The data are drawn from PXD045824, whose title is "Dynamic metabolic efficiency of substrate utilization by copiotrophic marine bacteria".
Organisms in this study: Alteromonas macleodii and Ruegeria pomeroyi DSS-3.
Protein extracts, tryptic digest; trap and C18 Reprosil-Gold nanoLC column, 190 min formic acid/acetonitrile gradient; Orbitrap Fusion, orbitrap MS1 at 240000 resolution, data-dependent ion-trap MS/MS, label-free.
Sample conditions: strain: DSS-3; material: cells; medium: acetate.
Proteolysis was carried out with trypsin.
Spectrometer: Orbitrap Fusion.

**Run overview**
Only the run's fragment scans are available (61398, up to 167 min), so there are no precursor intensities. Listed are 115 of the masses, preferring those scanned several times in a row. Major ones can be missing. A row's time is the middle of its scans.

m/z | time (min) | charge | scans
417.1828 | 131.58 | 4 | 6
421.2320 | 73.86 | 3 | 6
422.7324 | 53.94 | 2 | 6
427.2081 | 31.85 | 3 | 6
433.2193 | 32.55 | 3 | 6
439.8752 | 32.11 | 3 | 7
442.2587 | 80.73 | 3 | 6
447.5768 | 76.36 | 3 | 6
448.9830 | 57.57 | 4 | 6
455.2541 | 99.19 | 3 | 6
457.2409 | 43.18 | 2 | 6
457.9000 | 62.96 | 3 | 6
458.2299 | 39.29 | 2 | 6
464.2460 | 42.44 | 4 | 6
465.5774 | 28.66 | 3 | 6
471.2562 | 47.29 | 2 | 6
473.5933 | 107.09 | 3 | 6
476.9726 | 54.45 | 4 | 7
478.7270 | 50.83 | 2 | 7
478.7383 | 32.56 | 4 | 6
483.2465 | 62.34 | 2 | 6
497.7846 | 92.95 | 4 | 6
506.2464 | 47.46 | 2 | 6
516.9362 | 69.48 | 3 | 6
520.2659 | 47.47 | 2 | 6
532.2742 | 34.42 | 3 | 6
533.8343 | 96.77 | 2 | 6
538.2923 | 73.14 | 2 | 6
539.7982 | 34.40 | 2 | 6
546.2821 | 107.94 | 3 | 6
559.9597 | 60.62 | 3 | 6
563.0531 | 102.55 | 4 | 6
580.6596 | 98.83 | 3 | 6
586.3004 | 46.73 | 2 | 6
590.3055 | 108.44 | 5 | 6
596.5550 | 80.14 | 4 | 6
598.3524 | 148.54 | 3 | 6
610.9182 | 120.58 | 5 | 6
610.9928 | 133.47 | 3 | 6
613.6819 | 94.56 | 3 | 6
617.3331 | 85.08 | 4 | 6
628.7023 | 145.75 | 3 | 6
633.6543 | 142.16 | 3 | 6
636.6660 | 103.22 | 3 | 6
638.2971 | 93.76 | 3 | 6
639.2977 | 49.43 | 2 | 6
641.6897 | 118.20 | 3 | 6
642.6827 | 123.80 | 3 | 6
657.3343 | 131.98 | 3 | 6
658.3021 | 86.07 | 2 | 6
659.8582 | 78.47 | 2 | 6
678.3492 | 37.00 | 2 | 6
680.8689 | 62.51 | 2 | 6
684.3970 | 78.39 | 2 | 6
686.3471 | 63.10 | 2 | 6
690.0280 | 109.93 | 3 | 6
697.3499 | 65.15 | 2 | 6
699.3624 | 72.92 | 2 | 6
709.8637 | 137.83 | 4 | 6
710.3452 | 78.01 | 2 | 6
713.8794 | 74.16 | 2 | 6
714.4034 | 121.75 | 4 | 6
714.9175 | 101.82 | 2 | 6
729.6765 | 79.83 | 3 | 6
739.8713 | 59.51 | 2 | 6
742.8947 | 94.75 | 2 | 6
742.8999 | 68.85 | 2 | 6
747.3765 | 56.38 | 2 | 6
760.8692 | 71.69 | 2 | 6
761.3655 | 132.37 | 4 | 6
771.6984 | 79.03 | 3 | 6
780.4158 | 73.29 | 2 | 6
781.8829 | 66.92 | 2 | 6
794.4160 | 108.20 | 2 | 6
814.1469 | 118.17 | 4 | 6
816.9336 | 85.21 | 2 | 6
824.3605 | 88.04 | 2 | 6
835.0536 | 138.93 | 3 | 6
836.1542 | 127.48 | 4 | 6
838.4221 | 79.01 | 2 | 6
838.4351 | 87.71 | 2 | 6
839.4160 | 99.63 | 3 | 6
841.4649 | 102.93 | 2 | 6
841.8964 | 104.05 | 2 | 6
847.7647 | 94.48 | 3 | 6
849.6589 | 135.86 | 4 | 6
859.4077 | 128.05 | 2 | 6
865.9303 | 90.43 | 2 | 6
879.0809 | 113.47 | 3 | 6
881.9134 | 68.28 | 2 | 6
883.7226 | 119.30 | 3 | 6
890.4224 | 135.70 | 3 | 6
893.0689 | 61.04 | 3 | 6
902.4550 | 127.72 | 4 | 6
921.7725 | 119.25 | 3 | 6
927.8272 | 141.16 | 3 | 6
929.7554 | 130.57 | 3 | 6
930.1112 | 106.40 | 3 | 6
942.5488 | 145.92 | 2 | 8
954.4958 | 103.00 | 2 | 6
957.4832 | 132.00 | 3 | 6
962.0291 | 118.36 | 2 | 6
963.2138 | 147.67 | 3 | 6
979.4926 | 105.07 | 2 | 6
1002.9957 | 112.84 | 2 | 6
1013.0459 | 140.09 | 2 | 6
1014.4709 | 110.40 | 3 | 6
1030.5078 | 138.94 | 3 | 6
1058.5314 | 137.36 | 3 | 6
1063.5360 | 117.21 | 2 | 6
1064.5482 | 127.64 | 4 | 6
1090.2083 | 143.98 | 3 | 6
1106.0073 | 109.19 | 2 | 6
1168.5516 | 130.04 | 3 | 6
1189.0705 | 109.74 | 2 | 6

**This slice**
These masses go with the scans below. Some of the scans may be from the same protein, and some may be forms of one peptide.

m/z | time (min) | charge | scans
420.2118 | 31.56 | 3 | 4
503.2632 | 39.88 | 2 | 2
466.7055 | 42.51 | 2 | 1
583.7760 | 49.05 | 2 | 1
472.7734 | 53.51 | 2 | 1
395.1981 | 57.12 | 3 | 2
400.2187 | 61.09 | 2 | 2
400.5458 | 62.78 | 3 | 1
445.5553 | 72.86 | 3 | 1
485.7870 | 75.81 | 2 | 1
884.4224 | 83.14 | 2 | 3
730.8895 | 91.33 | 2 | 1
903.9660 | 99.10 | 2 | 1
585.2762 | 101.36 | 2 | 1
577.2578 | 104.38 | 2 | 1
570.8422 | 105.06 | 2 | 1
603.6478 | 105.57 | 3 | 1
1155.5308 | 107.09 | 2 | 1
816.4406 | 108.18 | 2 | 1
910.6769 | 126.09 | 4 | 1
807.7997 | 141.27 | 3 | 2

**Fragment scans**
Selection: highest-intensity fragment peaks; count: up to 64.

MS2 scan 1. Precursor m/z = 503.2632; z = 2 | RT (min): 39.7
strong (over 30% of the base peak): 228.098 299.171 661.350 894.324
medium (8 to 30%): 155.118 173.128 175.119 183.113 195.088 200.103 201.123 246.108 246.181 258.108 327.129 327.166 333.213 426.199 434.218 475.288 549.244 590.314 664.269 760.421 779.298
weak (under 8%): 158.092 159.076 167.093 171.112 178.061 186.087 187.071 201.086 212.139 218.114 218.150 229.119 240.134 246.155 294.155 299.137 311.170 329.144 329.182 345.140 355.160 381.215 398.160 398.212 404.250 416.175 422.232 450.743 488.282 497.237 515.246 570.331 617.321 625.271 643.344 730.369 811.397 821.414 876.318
Fragment annotation: {"246.181": "y(2)", "333.213": "y(3)", "404.250": "y(4)", "475.288": "y(5)", "590.314": "y(6)", "661.350": "y(7)", "760.421": "y(8)", "246.108": "b(3)", "643.344": "y(7)-H2O", "422.232": "y(9)-H2O++", "450.743": "y(10)-H2O++", "228.098": "b(3)-H2O", "327.166": "b(4)-H2O", "218.114": "a(3)", "258.108": "ADA internal", "329.144": "ADAA internal", "329.182": "GTVA internal", "345.140": "DAAS internal"}
Leading candidate: SGTVADAASVK
Confidence in the match: very strong, 99%
Protein: Carnitinyl-CoA dehydratase (caiD-2, Q5LKU4)
Probably co-isolated: LDDDDGMAR/2 at m/z 504.21, with y(1) 175.119, b(2) 229.119, y(2) 246.155, y(4) 434.218, y(5) 549.244, y(6) 664.269, y(7) 779.298, y(8) 894.324

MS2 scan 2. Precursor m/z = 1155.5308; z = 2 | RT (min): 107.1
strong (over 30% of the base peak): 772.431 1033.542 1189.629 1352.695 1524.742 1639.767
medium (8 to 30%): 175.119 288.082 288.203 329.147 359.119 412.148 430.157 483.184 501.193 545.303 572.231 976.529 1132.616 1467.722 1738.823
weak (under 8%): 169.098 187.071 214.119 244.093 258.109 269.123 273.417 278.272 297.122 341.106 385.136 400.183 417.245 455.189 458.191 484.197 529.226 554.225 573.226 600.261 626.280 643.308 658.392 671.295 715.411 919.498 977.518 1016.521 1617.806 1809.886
Fragment annotation: {"175.119": "y(1)", "288.203": "y(2)", "417.245": "y(3)", "545.303": "y(4)", "658.392": "y(5)", "715.411": "y(6)", "772.431": "y(7)", "919.498": "y(8)", "976.529": "y(9)", "1033.542": "y(10)", "1132.616": "y(11)", "1189.629": "y(12)", "1352.695": "y(13)", "1467.722": "y(14)", "1524.742": "y(15)", "1639.767": "y(16)", "1809.886": "y(18)", "214.119": "b(3)", "329.147": "b(4)", "501.193": "b(6)", "572.231": "b(7)", "671.295": "b(8)", "1016.521": "y(10)-NH3", "483.184": "b(6)-H2O", "554.225": "b(7)-H2O", "643.308": "a(8)", "187.071": "AD internal", "244.093": "ADG internal", "258.109": "QE internal", "288.082": "DGD internal", "359.119": "ADGD internal"}
Leading candidate: AAADGDAVDGDYGVGGFGGLQELR
Confidence in the match: very strong, 99%
Protein: Carnitinyl-CoA dehydratase (caiD-2, Q5LKU4)

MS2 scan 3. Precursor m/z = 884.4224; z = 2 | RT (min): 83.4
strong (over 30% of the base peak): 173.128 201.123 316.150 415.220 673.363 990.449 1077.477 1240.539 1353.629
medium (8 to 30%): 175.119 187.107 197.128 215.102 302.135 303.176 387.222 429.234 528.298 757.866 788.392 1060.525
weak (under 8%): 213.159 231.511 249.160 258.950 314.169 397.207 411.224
Fragment annotation: {"175.119": "y(1)", "303.176": "y(3)", "673.363": "y(6)", "788.392": "y(7)", "990.449": "y(9)", "1077.477": "y(10)", "1240.539": "y(11)", "1353.629": "y(12)", "201.123": "b(2)", "316.150": "b(3)", "415.220": "b(4)", "528.298": "b(5)", "397.207": "b(4)-H2O", "173.128": "a(2)", "387.222": "a(4)", "187.107": "VD-CO internal", "213.159": "VL internal", "215.102": "VD internal", "314.169": "VDV internal"}
Leading candidate: TVDVLYSSDDQLEGAR
Confidence in the match: very strong, 99%
Protein: Carnitinyl-CoA dehydratase (caiD-2, Q5LKU4)

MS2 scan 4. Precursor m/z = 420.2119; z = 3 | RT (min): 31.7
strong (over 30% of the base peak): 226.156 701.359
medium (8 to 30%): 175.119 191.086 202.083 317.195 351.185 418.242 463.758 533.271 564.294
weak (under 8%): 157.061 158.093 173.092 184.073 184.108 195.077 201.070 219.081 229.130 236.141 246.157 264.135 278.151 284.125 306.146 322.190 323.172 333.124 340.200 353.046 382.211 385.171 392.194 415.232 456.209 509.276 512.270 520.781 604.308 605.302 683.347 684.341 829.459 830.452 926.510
Fragment annotation: {"175.119": "y(1)", "246.157": "y(2)", "317.195": "y(3)", "418.242": "y(4)", "533.271": "y(5)", "604.308": "y(6)", "701.359": "y(7)", "351.185": "y(7)++", "829.459": "y(8)", "415.232": "y(8)++", "926.510": "y(9)", "463.758": "y(9)++", "520.781": "y(10)++", "564.294": "y(11)++", "219.081": "b(2)", "333.124": "b(3)", "158.093": "y(1)-NH3", "229.130": "y(2)-NH3", "683.347": "y(7)-H2O", "684.341": "y(7)-NH3", "512.270": "y(10)-NH3++", "201.070": "b(2)-H2O", "191.086": "a(2)", "173.092": "TA internal", "184.073": "SN-H2O internal", "202.083": "SN internal", "226.156": "PK internal", "284.125": "PAD internal", "340.200": "NPK internal", "385.171": "PADT internal", "456.209": "PADTA internal", "509.276": "PKPAD internal"}
Leading candidate: MSNPKPADTAAR
Confidence in the match: very strong, 99%
Protein: DNA alkylation repair enzyme (SPO2798, Q5LPQ0)

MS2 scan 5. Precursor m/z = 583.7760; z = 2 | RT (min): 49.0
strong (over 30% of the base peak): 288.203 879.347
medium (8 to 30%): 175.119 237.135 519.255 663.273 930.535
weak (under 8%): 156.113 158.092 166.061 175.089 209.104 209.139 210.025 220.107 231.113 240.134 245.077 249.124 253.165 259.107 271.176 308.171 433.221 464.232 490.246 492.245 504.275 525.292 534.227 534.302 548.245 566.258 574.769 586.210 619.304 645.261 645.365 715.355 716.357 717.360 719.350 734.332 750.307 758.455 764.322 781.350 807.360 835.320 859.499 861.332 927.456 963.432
Fragment annotation: {"175.119": "y(1)", "288.203": "y(2)", "504.275": "y(4)", "619.304": "y(5)", "734.332": "y(6)", "519.255": "y(8)++", "433.221": "b(3)", "548.245": "b(4)", "663.273": "b(5)", "764.322": "b(6)", "879.347": "b(7)", "158.092": "y(1)-NH3", "271.176": "y(2)-NH3", "259.107": "b(2)-H2O", "645.261": "b(5)-H2O", "861.332": "b(7)-H2O", "249.124": "a(2)", "574.769": "precursor-H2O++", "534.227": "FRDD internal"}
Leading candidate: EFRDDTDLR
Confidence in the match: very strong, 99%
Protein: Carnitinyl-CoA dehydratase (caiD-2, Q5LKU4)
Probably co-isolated: VHATIAQVTAR/2 at m/z 583.84, with b(2) 237.135, b(3) 308.171, y(6) 645.365, y(7) 758.455, y(8) 859.499, y(9) 930.535

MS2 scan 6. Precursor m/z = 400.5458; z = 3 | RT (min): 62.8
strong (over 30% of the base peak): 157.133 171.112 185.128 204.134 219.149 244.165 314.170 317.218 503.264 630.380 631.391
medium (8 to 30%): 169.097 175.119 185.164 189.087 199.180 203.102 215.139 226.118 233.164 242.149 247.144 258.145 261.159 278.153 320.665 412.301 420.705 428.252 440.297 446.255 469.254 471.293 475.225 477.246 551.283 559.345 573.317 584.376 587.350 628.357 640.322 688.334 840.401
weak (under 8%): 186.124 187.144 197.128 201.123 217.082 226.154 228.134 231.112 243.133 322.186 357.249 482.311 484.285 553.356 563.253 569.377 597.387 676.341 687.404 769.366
Fragment annotation: {"278.153": "y(2)", "503.264": "y(5)", "640.322": "y(6)", "320.665": "y(6)++", "769.366": "y(7)", "840.401": "y(8)", "420.705": "y(8)++", "477.246": "y(9)++", "247.144": "b(2)", "219.149": "a(2)"}
Leading candidate: VFLAEHGPAMK
Confidence in the match: very strong, 99%
Protein: DNA alkylation repair enzyme (SPO2798, Q5LPQ0)

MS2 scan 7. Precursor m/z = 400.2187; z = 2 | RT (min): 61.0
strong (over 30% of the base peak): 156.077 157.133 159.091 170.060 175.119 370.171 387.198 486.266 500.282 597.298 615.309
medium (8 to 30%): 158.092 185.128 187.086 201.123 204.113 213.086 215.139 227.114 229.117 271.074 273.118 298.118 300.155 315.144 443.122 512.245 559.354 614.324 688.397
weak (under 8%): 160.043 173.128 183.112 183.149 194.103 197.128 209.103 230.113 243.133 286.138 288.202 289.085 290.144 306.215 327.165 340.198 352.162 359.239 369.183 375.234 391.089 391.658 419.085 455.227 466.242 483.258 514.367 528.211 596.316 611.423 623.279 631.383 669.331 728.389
Fragment annotation: {"175.119": "y(1)", "290.144": "y(2)", "387.198": "y(3)", "500.282": "y(4)", "615.309": "y(5)", "728.389": "y(6)", "185.128": "b(2)", "300.155": "b(3)", "158.092": "y(1)-NH3", "273.118": "y(2)-NH3", "370.171": "y(3)-NH3", "483.258": "y(4)-NH3", "597.298": "y(5)-H2O", "157.133": "a(2)", "201.123": "LD-CO internal", "213.086": "PD internal", "229.117": "LD internal"}
Leading candidate: ALDLPDR
Confidence in the match: very strong, 99%
Protein: DNA alkylation repair enzyme (SPO2798, Q5LPQ0)

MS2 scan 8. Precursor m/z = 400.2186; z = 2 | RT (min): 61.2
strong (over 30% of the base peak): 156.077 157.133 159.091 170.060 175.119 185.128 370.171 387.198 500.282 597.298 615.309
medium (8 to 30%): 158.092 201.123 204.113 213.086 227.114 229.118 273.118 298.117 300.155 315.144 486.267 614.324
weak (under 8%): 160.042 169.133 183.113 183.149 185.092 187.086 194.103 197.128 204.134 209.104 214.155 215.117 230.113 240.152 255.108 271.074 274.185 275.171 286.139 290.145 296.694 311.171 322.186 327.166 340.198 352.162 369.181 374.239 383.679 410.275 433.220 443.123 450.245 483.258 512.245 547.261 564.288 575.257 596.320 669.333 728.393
The same precursor as scan 7 and at about the same time. Recurring here: that scan's b(2), b(3), y(1), y(2), y(3), y(4), y(5) and y(6).
Fragment annotation: {"175.119": "y(1)", "290.145": "y(2)", "387.198": "y(3)", "500.282": "y(4)", "615.309": "y(5)", "728.393": "y(6)", "185.128": "b(2)", "300.155": "b(3)", "158.092": "y(1)-NH3", "273.118": "y(2)-NH3", "370.171": "y(3)-NH3", "483.258": "y(4)-NH3", "597.298": "y(5)-H2O", "157.133": "a(2)", "185.092": "PD-CO internal", "201.123": "LD-CO internal", "213.086": "PD internal", "229.118": "LD internal"}
Leading candidate: ALDLPDR
Confidence in the match: very strong, 99%
Protein: DNA alkylation repair enzyme (SPO2798, Q5LPQ0)

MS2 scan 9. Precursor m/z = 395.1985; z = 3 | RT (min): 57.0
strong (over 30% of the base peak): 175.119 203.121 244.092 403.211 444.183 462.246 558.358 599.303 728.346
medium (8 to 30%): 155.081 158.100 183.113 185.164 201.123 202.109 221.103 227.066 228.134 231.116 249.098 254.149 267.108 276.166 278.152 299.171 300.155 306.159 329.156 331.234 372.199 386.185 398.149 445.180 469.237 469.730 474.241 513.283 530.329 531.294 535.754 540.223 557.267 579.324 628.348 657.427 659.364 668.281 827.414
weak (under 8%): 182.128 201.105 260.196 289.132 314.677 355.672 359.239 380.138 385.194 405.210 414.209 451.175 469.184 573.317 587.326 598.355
Fragment annotation: {"175.119": "y(1)", "276.166": "y(2)", "462.246": "y(3)", "599.303": "y(4)", "300.155": "y(4)++", "728.346": "y(5)", "827.414": "y(6)", "414.209": "y(6)++", "535.754": "y(8)++", "355.672": "y(5)-H2O++", "469.237": "y(7)-H2O++", "469.730": "y(7)-NH3++", "201.123": "a(2)"}
Leading candidate: LDQVEHWTR
Confidence in the match: very strong, 99%
Protein: DNA alkylation repair enzyme (SPO2798, Q5LPQ0)
Probably co-isolated: EHMAAAGIPMR/3 at m/z 395.20, with b(2) 267.108, y(2) 306.159, b(3) 398.149, y(3) 403.211, b(4) 469.184, b(5) 540.223, y(5) 573.317, b(7) 668.281

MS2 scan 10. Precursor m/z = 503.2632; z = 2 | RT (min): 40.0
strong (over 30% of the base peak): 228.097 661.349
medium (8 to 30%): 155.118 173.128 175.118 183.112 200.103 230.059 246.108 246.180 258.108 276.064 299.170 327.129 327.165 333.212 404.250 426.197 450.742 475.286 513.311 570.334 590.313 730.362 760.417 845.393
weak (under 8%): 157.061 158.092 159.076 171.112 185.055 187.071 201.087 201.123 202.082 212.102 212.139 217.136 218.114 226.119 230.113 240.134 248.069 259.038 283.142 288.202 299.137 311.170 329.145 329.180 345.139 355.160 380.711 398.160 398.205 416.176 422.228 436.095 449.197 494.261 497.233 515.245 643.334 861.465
The same precursor as scan 1 and at about the same time. Recurring here: that scan's b(3), y(2), y(3), y(4), y(5), y(6), y(7) and y(8).
Fragment annotation: {"246.180": "y(2)", "333.212": "y(3)", "404.250": "y(4)", "475.286": "y(5)", "590.313": "y(6)", "661.349": "y(7)", "760.417": "y(8)", "380.711": "y(8)++", "861.465": "y(9)", "246.108": "b(3)", "643.334": "y(7)-H2O", "422.228": "y(9)-H2O++", "450.742": "y(10)-H2O++", "228.097": "b(3)-H2O", "327.165": "b(4)-H2O", "398.205": "b(5)-H2O", "218.114": "a(3)", "494.261": "precursor-H2O++", "159.076": "GT internal", "171.112": "VA internal", "173.128": "TV-CO internal", "183.112": "TV-H2O internal", "187.071": "AD internal", "201.123": "TV internal", "212.102": "AAS-H2O internal", "230.113": "AAS internal", "258.108": "ADA internal", "329.145": "ADAA internal", "329.180": "GTVA internal", "345.139": "DAAS internal"}
Leading candidate: SGTVADAASVK
Confidence in the match: very strong, 99%
Protein: Carnitinyl-CoA dehydratase (caiD-2, Q5LKU4)

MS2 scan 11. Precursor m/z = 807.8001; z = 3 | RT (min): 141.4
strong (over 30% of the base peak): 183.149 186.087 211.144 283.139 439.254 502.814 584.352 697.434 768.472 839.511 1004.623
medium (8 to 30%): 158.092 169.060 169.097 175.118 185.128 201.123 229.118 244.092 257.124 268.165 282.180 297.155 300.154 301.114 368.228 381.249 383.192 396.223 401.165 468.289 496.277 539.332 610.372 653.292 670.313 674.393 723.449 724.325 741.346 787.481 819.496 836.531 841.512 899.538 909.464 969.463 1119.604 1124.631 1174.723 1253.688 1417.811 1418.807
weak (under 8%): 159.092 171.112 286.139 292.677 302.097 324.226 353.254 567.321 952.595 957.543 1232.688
Fragment annotation: {"468.289": "y(4)", "539.332": "y(5)", "610.372": "y(6)", "723.449": "y(7)", "836.531": "y(8)", "1004.623": "y(10)", "502.814": "y(10)++", "1174.723": "y(12)", "1417.811": "y(14)", "899.538": "y(18)++", "186.087": "b(2)", "283.139": "b(3)", "396.223": "b(4)", "1119.604": "b(11)", "201.123": "y(2)-NH3", "819.496": "y(8)-NH3", "169.060": "b(2)-NH3", "158.092": "a(2)", "368.228": "a(4)", "268.165": "PLG internal", "282.180": "LPA internal", "286.139": "GID internal", "301.114": "DQG internal", "324.226": "PIL internal", "381.249": "PLGI internal", "383.192": "DPLG internal", "439.254": "PILD internal", "496.277": "PLGID internal", "1418.807": "y(14) iso1"}
Leading candidate: ANPILDPLGIDQGLPALIAAHLAK
Confidence in the match: very strong, 99%
Protein: Cobalamin biosynthesis protein CbiX (SPO2745, Q5LPV4)
Probably co-isolated: NAAANDIALDVVEGDIAALPQALR/3 at m/z 807.43, with y(1) 175.118, b(3) 257.124, y(5) 584.352, b(7) 670.313, y(6) 697.434, b(8) 741.346, y(7) 768.472, y(8) 839.511, y(9) 952.595, b(10) 969.463, y(12) 1253.688

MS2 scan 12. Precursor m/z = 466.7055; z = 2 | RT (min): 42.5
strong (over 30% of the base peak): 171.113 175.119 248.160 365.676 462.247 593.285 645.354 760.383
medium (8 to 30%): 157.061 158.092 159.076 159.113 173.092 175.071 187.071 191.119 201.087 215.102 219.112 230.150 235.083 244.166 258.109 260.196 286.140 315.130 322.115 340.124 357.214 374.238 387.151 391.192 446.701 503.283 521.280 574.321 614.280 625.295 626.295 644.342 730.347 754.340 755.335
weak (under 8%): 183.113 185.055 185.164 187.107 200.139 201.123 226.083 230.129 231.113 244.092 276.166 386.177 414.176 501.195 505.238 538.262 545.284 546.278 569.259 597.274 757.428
Fragment annotation: {"175.119": "y(1)", "276.166": "y(2)", "462.247": "y(3)", "593.285": "y(4)", "730.347": "y(5)", "365.676": "y(5)++", "340.124": "b(3)", "158.092": "y(1)-NH3", "185.055": "b(2)-H2O", "322.115": "b(3)-H2O", "175.071": "a(2)"}
Leading candidate: SDHMWTR
Confidence in the match: very strong, 99%
Protein: DNA alkylation repair enzyme (SPO2798, Q5LPQ0)

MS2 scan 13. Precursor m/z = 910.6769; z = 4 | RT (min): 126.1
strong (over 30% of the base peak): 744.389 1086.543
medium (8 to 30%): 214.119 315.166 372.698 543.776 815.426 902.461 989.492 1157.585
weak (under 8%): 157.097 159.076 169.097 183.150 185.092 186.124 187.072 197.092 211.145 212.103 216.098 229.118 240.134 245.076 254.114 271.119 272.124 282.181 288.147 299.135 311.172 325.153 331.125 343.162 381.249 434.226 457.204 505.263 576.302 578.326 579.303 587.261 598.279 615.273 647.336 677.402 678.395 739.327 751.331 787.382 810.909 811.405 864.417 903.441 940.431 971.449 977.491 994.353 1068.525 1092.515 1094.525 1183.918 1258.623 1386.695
Fragment annotation: -
Leading candidate: not identified

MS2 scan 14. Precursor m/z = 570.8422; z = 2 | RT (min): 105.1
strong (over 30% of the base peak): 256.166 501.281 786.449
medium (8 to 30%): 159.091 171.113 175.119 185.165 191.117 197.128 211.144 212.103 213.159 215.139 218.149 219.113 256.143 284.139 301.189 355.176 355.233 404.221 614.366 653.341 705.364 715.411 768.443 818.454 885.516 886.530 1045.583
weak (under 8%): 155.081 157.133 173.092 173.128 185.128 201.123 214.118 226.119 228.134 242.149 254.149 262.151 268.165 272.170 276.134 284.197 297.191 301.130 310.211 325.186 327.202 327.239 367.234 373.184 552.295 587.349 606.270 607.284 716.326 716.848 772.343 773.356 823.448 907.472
Fragment annotation: {"218.149": "y(2)", "501.281": "y(4)", "614.366": "y(5)", "715.411": "y(6)", "786.449": "y(7)", "885.516": "y(8)", "256.166": "b(3)", "355.233": "b(4)", "201.123": "y(2)-NH3", "768.443": "y(7)-H2O", "327.239": "a(4)", "155.081": "AT-H2O internal", "157.133": "AL-CO internal", "171.113": "VA internal", "173.092": "AT internal", "185.128": "AL internal", "185.165": "LV-CO internal", "211.144": "LP internal", "213.159": "LV internal", "215.139": "TL internal", "256.143": "PW-CO internal", "284.139": "PW internal", "284.197": "ALV internal", "355.176": "PWA internal", "159.091": "imm(W)"}
Leading candidate: AALVATLPWAK
Confidence in the match: very strong, 99%
Protein: DNA alkylation repair enzyme (SPO2798, Q5LPQ0)
Probably co-isolated: VPTTGNSDLGITFVMR/3 at m/z 569.96, with y(1) 175.119, b(2) 197.128, y(4) 552.295, y(5) 653.341, b(8) 772.343, y(7) 823.448

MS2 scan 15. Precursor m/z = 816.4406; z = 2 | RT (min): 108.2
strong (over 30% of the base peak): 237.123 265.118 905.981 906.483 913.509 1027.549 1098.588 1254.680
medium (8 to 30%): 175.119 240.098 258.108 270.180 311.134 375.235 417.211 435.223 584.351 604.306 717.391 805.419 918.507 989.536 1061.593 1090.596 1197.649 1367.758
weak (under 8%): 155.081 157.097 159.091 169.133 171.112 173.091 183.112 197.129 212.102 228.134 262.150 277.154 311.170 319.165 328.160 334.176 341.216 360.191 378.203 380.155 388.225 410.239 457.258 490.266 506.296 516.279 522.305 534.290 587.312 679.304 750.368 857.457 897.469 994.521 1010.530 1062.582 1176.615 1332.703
Fragment annotation: {"175.119": "y(1)", "262.150": "y(2)", "375.235": "y(3)", "490.266": "y(4)", "604.306": "y(5)", "717.391": "y(6)", "913.509": "y(8)", "457.258": "y(8)++", "1027.549": "y(9)", "1098.588": "y(10)", "1197.649": "y(11)", "1254.680": "y(12)", "1367.758": "y(13)", "265.118": "b(2)", "378.203": "b(3)", "435.223": "b(4)", "534.290": "b(5)", "1010.530": "y(9)-NH3", "360.191": "b(3)-H2O", "417.211": "b(4)-H2O", "516.279": "b(5)-H2O", "587.312": "b(6)-H2O", "237.123": "a(2)", "506.296": "a(5)", "157.097": "GV internal", "169.133": "PV-CO internal", "171.112": "LG internal", "197.129": "PV internal", "212.102": "NP internal", "228.134": "LN internal", "270.180": "LGV internal", "277.154": "YL internal", "311.170": "NPV internal", "334.176": "YLG internal", "341.216": "LGVA internal"}
Leading candidate: TYLGVANPVLNDLSR
Confidence in the match: very strong, 99%
Protein: DNA alkylation repair enzyme (SPO2798, Q5LPQ0)
Probably co-isolated: EQAC(+57.02)FPPGNLGVDKYWPVVNR/3 at m/z 816.07, with b(2) 258.108, y(5) 584.351, y(8) 1061.593, y(9) 1176.615, y(11) 1332.703

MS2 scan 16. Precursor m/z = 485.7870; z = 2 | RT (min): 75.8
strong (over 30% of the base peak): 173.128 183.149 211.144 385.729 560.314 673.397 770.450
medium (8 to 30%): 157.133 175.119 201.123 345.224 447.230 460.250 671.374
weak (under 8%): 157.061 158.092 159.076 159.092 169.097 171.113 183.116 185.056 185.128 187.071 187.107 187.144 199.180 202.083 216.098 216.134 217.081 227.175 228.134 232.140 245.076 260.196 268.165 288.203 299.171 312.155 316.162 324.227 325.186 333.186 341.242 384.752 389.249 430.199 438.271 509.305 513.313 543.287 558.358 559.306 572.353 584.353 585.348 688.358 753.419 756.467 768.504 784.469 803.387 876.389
Fragment annotation: {"175.119": "y(1)", "232.140": "y(2)", "333.186": "y(3)", "447.230": "y(4)", "560.314": "y(5)", "673.397": "y(6)", "770.450": "y(7)", "385.729": "y(7)++", "201.123": "b(2)", "158.092": "y(1)-NH3", "316.162": "y(3)-NH3", "543.287": "y(5)-NH3", "753.419": "y(7)-NH3", "173.128": "a(2)", "159.076": "TG internal", "183.149": "IP-CO internal", "199.180": "IL-CO internal", "211.144": "IP internal", "216.098": "NT internal", "227.175": "IL internal", "228.134": "LN internal", "324.227": "IPI internal", "438.271": "PILN internal"}
Leading candidate: SIPILNTGR
Confidence in the match: very strong, 99%
Protein: Acetyltransferase, GNAT family (SPO2273, Q5LR58)

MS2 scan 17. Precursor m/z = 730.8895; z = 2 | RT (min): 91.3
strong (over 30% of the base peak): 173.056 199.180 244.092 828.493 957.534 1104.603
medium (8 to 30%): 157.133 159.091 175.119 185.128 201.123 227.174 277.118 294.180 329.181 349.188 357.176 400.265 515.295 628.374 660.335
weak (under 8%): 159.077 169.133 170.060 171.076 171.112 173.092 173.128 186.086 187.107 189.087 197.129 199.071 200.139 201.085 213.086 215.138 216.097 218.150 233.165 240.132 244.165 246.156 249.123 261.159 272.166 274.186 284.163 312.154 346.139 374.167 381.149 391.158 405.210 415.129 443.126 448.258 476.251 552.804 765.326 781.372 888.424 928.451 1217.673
Fragment annotation: {"244.165": "y(2)", "400.265": "y(3)", "515.295": "y(4)", "628.374": "y(5)", "828.493": "y(7)", "957.534": "y(8)", "1104.603": "y(9)", "552.804": "y(9)++", "1217.673": "y(10)", "173.056": "b(2)", "244.092": "b(3)", "357.176": "b(4)", "216.097": "a(3)", "329.181": "a(4)", "157.133": "AI-CO internal", "173.128": "VT-CO internal", "185.128": "AI internal", "197.129": "TL-H2O internal", "201.123": "VT internal", "215.138": "TL internal", "233.165": "IF-CO internal", "249.123": "FE-CO internal", "261.159": "IF internal", "277.118": "FE internal"}
Leading candidate: DGAIFEVTLDRPK
Confidence in the match: very strong, 99%
Protein: Carnitinyl-CoA dehydratase (caiD-2, Q5LKU4)

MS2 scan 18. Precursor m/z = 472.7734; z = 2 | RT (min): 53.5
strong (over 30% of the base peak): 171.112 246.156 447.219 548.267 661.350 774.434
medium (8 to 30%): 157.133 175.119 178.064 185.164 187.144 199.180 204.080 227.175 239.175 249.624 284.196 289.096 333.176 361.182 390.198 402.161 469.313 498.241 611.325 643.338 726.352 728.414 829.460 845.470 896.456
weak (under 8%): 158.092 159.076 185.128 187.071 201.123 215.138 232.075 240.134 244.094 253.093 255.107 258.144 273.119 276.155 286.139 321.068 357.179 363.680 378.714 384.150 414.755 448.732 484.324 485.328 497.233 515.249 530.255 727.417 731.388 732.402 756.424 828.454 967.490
Fragment annotation: {"276.155": "y(2)", "333.176": "y(3)", "390.198": "y(4)", "447.219": "y(5)", "548.267": "y(6)", "661.350": "y(7)", "774.434": "y(8)", "845.470": "y(9)", "171.112": "b(2)", "284.196": "b(3)", "258.144": "y(2)-H2O", "530.255": "y(6)-H2O", "643.338": "y(7)-H2O", "756.424": "y(8)-H2O", "378.714": "y(8)-H2O++", "157.133": "AI-CO internal", "159.076": "TG internal", "185.128": "AI internal", "187.071": "GE internal", "187.144": "LT-CO internal", "199.180": "IL-CO internal", "215.138": "LT internal", "227.175": "IL internal", "244.094": "GGE internal", "273.119": "TGGG internal"}
Leading candidate: VAILTGGGEK
Confidence in the match: very strong, 99%
Protein: Carnitinyl-CoA dehydratase (caiD-2, Q5LKU4)

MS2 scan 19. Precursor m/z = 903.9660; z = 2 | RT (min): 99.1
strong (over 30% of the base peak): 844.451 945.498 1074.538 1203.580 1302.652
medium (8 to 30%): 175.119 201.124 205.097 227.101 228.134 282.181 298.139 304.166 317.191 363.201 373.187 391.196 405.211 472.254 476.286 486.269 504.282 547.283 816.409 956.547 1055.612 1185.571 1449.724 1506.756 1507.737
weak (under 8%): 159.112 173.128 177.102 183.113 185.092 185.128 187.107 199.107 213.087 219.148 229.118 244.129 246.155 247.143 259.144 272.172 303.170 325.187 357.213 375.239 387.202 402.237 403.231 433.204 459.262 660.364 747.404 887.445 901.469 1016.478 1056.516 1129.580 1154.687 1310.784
Fragment annotation: {"175.119": "y(1)", "246.155": "y(2)", "317.191": "y(3)", "547.283": "y(5)", "660.364": "y(6)", "747.404": "y(7)", "844.451": "y(8)", "945.498": "y(9)", "1074.538": "y(10)", "1203.580": "y(11)", "1302.652": "y(12)", "1449.724": "y(13)", "1506.756": "y(14)", "201.124": "b(2)", "357.213": "b(4)", "504.282": "b(5)", "1185.571": "y(11)-H2O", "183.113": "b(2)-H2O", "282.181": "b(3)-H2O", "486.269": "b(5)-H2O", "173.128": "a(2)", "476.286": "a(5)", "159.112": "SV-CO internal", "177.102": "GF-CO internal", "185.092": "PS internal", "187.107": "SV internal", "199.107": "TP internal", "205.097": "GF internal", "219.148": "FV-CO internal", "229.118": "VE internal", "244.129": "SVG internal", "247.143": "FV internal", "304.166": "VGF internal", "391.196": "SVGF internal", "403.231": "VGFV internal"}
Leading candidate: LSVGFVEETPSITEAAR isolated at M+1
Confidence in the match: very strong, 99%
Protein: Cobalamin biosynthesis protein CbiX (SPO2745, Q5LPV4)

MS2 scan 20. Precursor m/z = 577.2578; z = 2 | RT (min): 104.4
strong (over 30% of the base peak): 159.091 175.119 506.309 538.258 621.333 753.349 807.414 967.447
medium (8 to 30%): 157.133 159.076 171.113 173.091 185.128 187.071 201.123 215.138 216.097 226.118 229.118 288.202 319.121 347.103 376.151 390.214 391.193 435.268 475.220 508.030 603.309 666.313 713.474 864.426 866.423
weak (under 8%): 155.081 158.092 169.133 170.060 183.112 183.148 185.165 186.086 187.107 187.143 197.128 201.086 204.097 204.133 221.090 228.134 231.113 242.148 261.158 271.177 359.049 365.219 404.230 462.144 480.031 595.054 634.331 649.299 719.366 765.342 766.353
Fragment annotation: {"175.119": "y(1)", "288.202": "y(2)", "435.268": "y(3)", "506.309": "y(4)", "621.333": "y(5)", "807.414": "y(6)", "967.447": "y(7)", "187.071": "b(2)", "347.103": "b(3)", "158.092": "y(1)-NH3", "271.177": "y(2)-NH3", "475.220": "y(7)-H2O++", "159.076": "a(2)", "261.158": "FL internal", "462.144": "C(+57.02)WD internal", "159.091": "imm(W)"}
Leading candidate: GEC(+57.02)WDAFLR
Confidence in the match: very strong, 99%
Protein: Acetyltransferase, GNAT family (SPO2273, Q5LR58)
Probably co-isolated: FNKPYDVLSQFTDR/3 at m/z 577.29, with b(3) 390.214, y(3) 391.193, y(4) 538.258, y(6) 753.349, b(7) 864.426

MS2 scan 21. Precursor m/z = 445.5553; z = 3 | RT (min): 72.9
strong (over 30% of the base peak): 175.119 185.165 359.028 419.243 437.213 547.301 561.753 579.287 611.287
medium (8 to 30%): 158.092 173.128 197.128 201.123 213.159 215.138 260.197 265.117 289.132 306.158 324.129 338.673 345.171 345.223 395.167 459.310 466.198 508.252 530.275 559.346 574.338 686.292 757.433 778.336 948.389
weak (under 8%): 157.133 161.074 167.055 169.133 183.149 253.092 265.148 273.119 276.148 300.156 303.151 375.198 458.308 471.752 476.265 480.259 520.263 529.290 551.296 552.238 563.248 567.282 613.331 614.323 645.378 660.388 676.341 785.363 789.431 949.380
Fragment annotation: {"175.119": "y(1)", "437.213": "y(3)", "552.238": "y(4)", "778.336": "y(6)", "561.753": "y(9)++", "611.287": "y(10)++", "213.159": "b(2)", "158.092": "y(1)-NH3", "273.119": "y(2)-NH3", "185.165": "a(2)", "345.171": "GMR internal"}
Leading candidate: LVGMRPEDFDR
Confidence in the match: very strong, 99%
Protein: Acetyltransferase, GNAT family (SPO2273, Q5LR58)
Probably co-isolated: LADHAAPLQIMR/3 at m/z 445.91, with b(3) 300.156, y(2) 306.158, y(3) 419.243, b(5) 508.252, y(4) 547.301, b(6) 579.287, y(5) 660.388, b(7) 676.341, y(6) 757.433

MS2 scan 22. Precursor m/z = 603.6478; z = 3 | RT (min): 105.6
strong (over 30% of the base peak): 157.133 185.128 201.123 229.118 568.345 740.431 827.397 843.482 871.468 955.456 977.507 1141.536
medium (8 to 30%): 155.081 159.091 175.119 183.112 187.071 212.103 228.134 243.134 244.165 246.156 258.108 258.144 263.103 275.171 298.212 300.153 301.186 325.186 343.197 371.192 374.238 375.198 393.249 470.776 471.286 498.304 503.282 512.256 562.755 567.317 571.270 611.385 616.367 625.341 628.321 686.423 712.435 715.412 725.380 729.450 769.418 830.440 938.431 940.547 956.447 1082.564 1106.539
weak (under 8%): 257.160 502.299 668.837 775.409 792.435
Fragment annotation: {"175.119": "y(1)", "246.156": "y(2)", "375.198": "y(3)", "512.256": "y(4)", "625.341": "y(5)", "827.397": "y(7)", "955.456": "y(8)", "1141.536": "y(9)", "571.270": "y(9)++", "185.128": "b(2)", "298.212": "b(3)", "938.431": "y(8)-NH3", "562.755": "y(9)-NH3++", "157.133": "a(2)", "258.108": "ADA internal", "300.153": "LAD internal", "371.192": "ALAD internal", "159.091": "imm(W)"}
Leading candidate: LALADALWQSDIHEAR
Confidence in the match: very strong, 99%
Protein: DNA alkylation repair enzyme (SPO2798, Q5LPQ0)
Probably co-isolated: IREVLEMPNLIEVQK/3 at m/z 604.34, with y(2) 275.171, y(3) 374.238, b(4) 498.304, y(4) 503.282, b(5) 611.385, y(5) 616.367, y(6) 729.450, b(6) 740.431, b(7) 871.468, y(8) 940.547, b(9) 1082.564

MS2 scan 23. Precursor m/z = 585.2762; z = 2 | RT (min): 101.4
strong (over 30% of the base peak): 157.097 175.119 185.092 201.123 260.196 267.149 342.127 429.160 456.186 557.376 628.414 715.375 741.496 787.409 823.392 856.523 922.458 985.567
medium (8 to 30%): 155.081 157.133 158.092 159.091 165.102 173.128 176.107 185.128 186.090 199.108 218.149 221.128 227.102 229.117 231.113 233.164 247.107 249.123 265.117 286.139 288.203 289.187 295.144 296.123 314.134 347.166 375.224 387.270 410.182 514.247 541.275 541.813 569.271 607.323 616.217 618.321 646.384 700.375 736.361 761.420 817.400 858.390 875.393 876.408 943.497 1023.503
Fragment annotation: {"260.196": "y(2)", "375.224": "y(3)", "618.321": "y(5)", "715.375": "y(6)", "295.144": "b(2)", "858.390": "y(7)-NH3", "267.149": "a(2)", "456.186": "PGWD internal", "569.271": "PGWDL internal", "159.091": "imm(W)"}
Leading candidate: FFC(+57.02)PGWDLK
Confidence in the match: very strong, 99%
Protein: Carnitinyl-CoA dehydratase (caiD-2, Q5LKU4)
Probably co-isolated: FTVSEFIGDR/2 at m/z 585.79, with y(1) 175.119, b(2) 249.123, y(3) 347.166, y(5) 607.323, y(6) 736.361, y(7) 823.392, y(8) 922.458, y(9) 1023.503

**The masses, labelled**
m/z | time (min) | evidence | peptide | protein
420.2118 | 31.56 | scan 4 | MSNPKPADTAAR | DNA alkylation repair enzyme (Q5LPQ0)
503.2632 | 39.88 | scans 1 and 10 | SGTVADAASVK | caiD-2
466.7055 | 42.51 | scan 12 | SDHMWTR | DNA alkylation repair enzyme (Q5LPQ0)
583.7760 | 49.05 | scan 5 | EFRDDTDLR | caiD-2
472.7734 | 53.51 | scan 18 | VAILTGGGEK | caiD-2
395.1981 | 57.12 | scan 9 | LDQVEHWTR | DNA alkylation repair enzyme (Q5LPQ0)
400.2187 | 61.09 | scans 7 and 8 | ALDLPDR | DNA alkylation repair enzyme (Q5LPQ0)
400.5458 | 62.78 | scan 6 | VFLAEHGPAMK | DNA alkylation repair enzyme (Q5LPQ0)
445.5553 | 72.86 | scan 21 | LVGMRPEDFDR | Acetyltransferase, GNAT family (Q5LR58)
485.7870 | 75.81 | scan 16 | SIPILNTGR | Acetyltransferase, GNAT family (Q5LR58)
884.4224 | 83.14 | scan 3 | TVDVLYSSDDQLEGAR | caiD-2
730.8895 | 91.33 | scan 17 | DGAIFEVTLDRPK | caiD-2
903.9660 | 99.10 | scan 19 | LSVGFVEETPSITEAAR isolated at M+1 | Cobalamin biosynthesis protein CbiX (Q5LPV4)
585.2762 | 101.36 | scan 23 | FFC(+57.02)PGWDLK | caiD-2
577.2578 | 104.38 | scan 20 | GEC(+57.02)WDAFLR | Acetyltransferase, GNAT family (Q5LR58)
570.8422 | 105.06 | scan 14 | AALVATLPWAK | DNA alkylation repair enzyme (Q5LPQ0)
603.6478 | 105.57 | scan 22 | LALADALWQSDIHEAR | DNA alkylation repair enzyme (Q5LPQ0)
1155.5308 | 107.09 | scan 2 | AAADGDAVDGDYGVGGFGGLQELR | caiD-2
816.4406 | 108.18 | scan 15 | TYLGVANPVLNDLSR | DNA alkylation repair enzyme (Q5LPQ0)
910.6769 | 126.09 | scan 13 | unknown | -
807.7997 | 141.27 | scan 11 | ANPILDPLGIDQGLPALIAAHLAK | Cobalamin biosynthesis protein CbiX (Q5LPV4)

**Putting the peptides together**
- Scans 1, 2, 3, 5, 10, 17, 18 and 23: 7 peptides of Carnitinyl-CoA dehydratase (caiD-2, Q5LKU4). These scans cover residues 11-23, 41-92, 135-145 and 233-248 of its 261 residues.
- Scans 4, 6, 7, 8, 9, 12, 14, 15 and 22: 8 peptides of DNA alkylation repair enzyme (SPO2798, Q5LPQ0). These scans cover residues 30-44, 49-71, 124-139, 141-163 and 202-212 of its 228 residues.
- Scans 11 and 19: 2 peptides of Cobalamin biosynthesis protein CbiX (SPO2745, Q5LPV4). These scans cover residues 110-133 and 180-196 of its 255 residues.
- Scans 16, 20 and 21: 3 peptides of Acetyltransferase, GNAT family (SPO2273, Q5LR58). These scans cover residues 4-12, 15-25 and 47-55 of its 179 residues.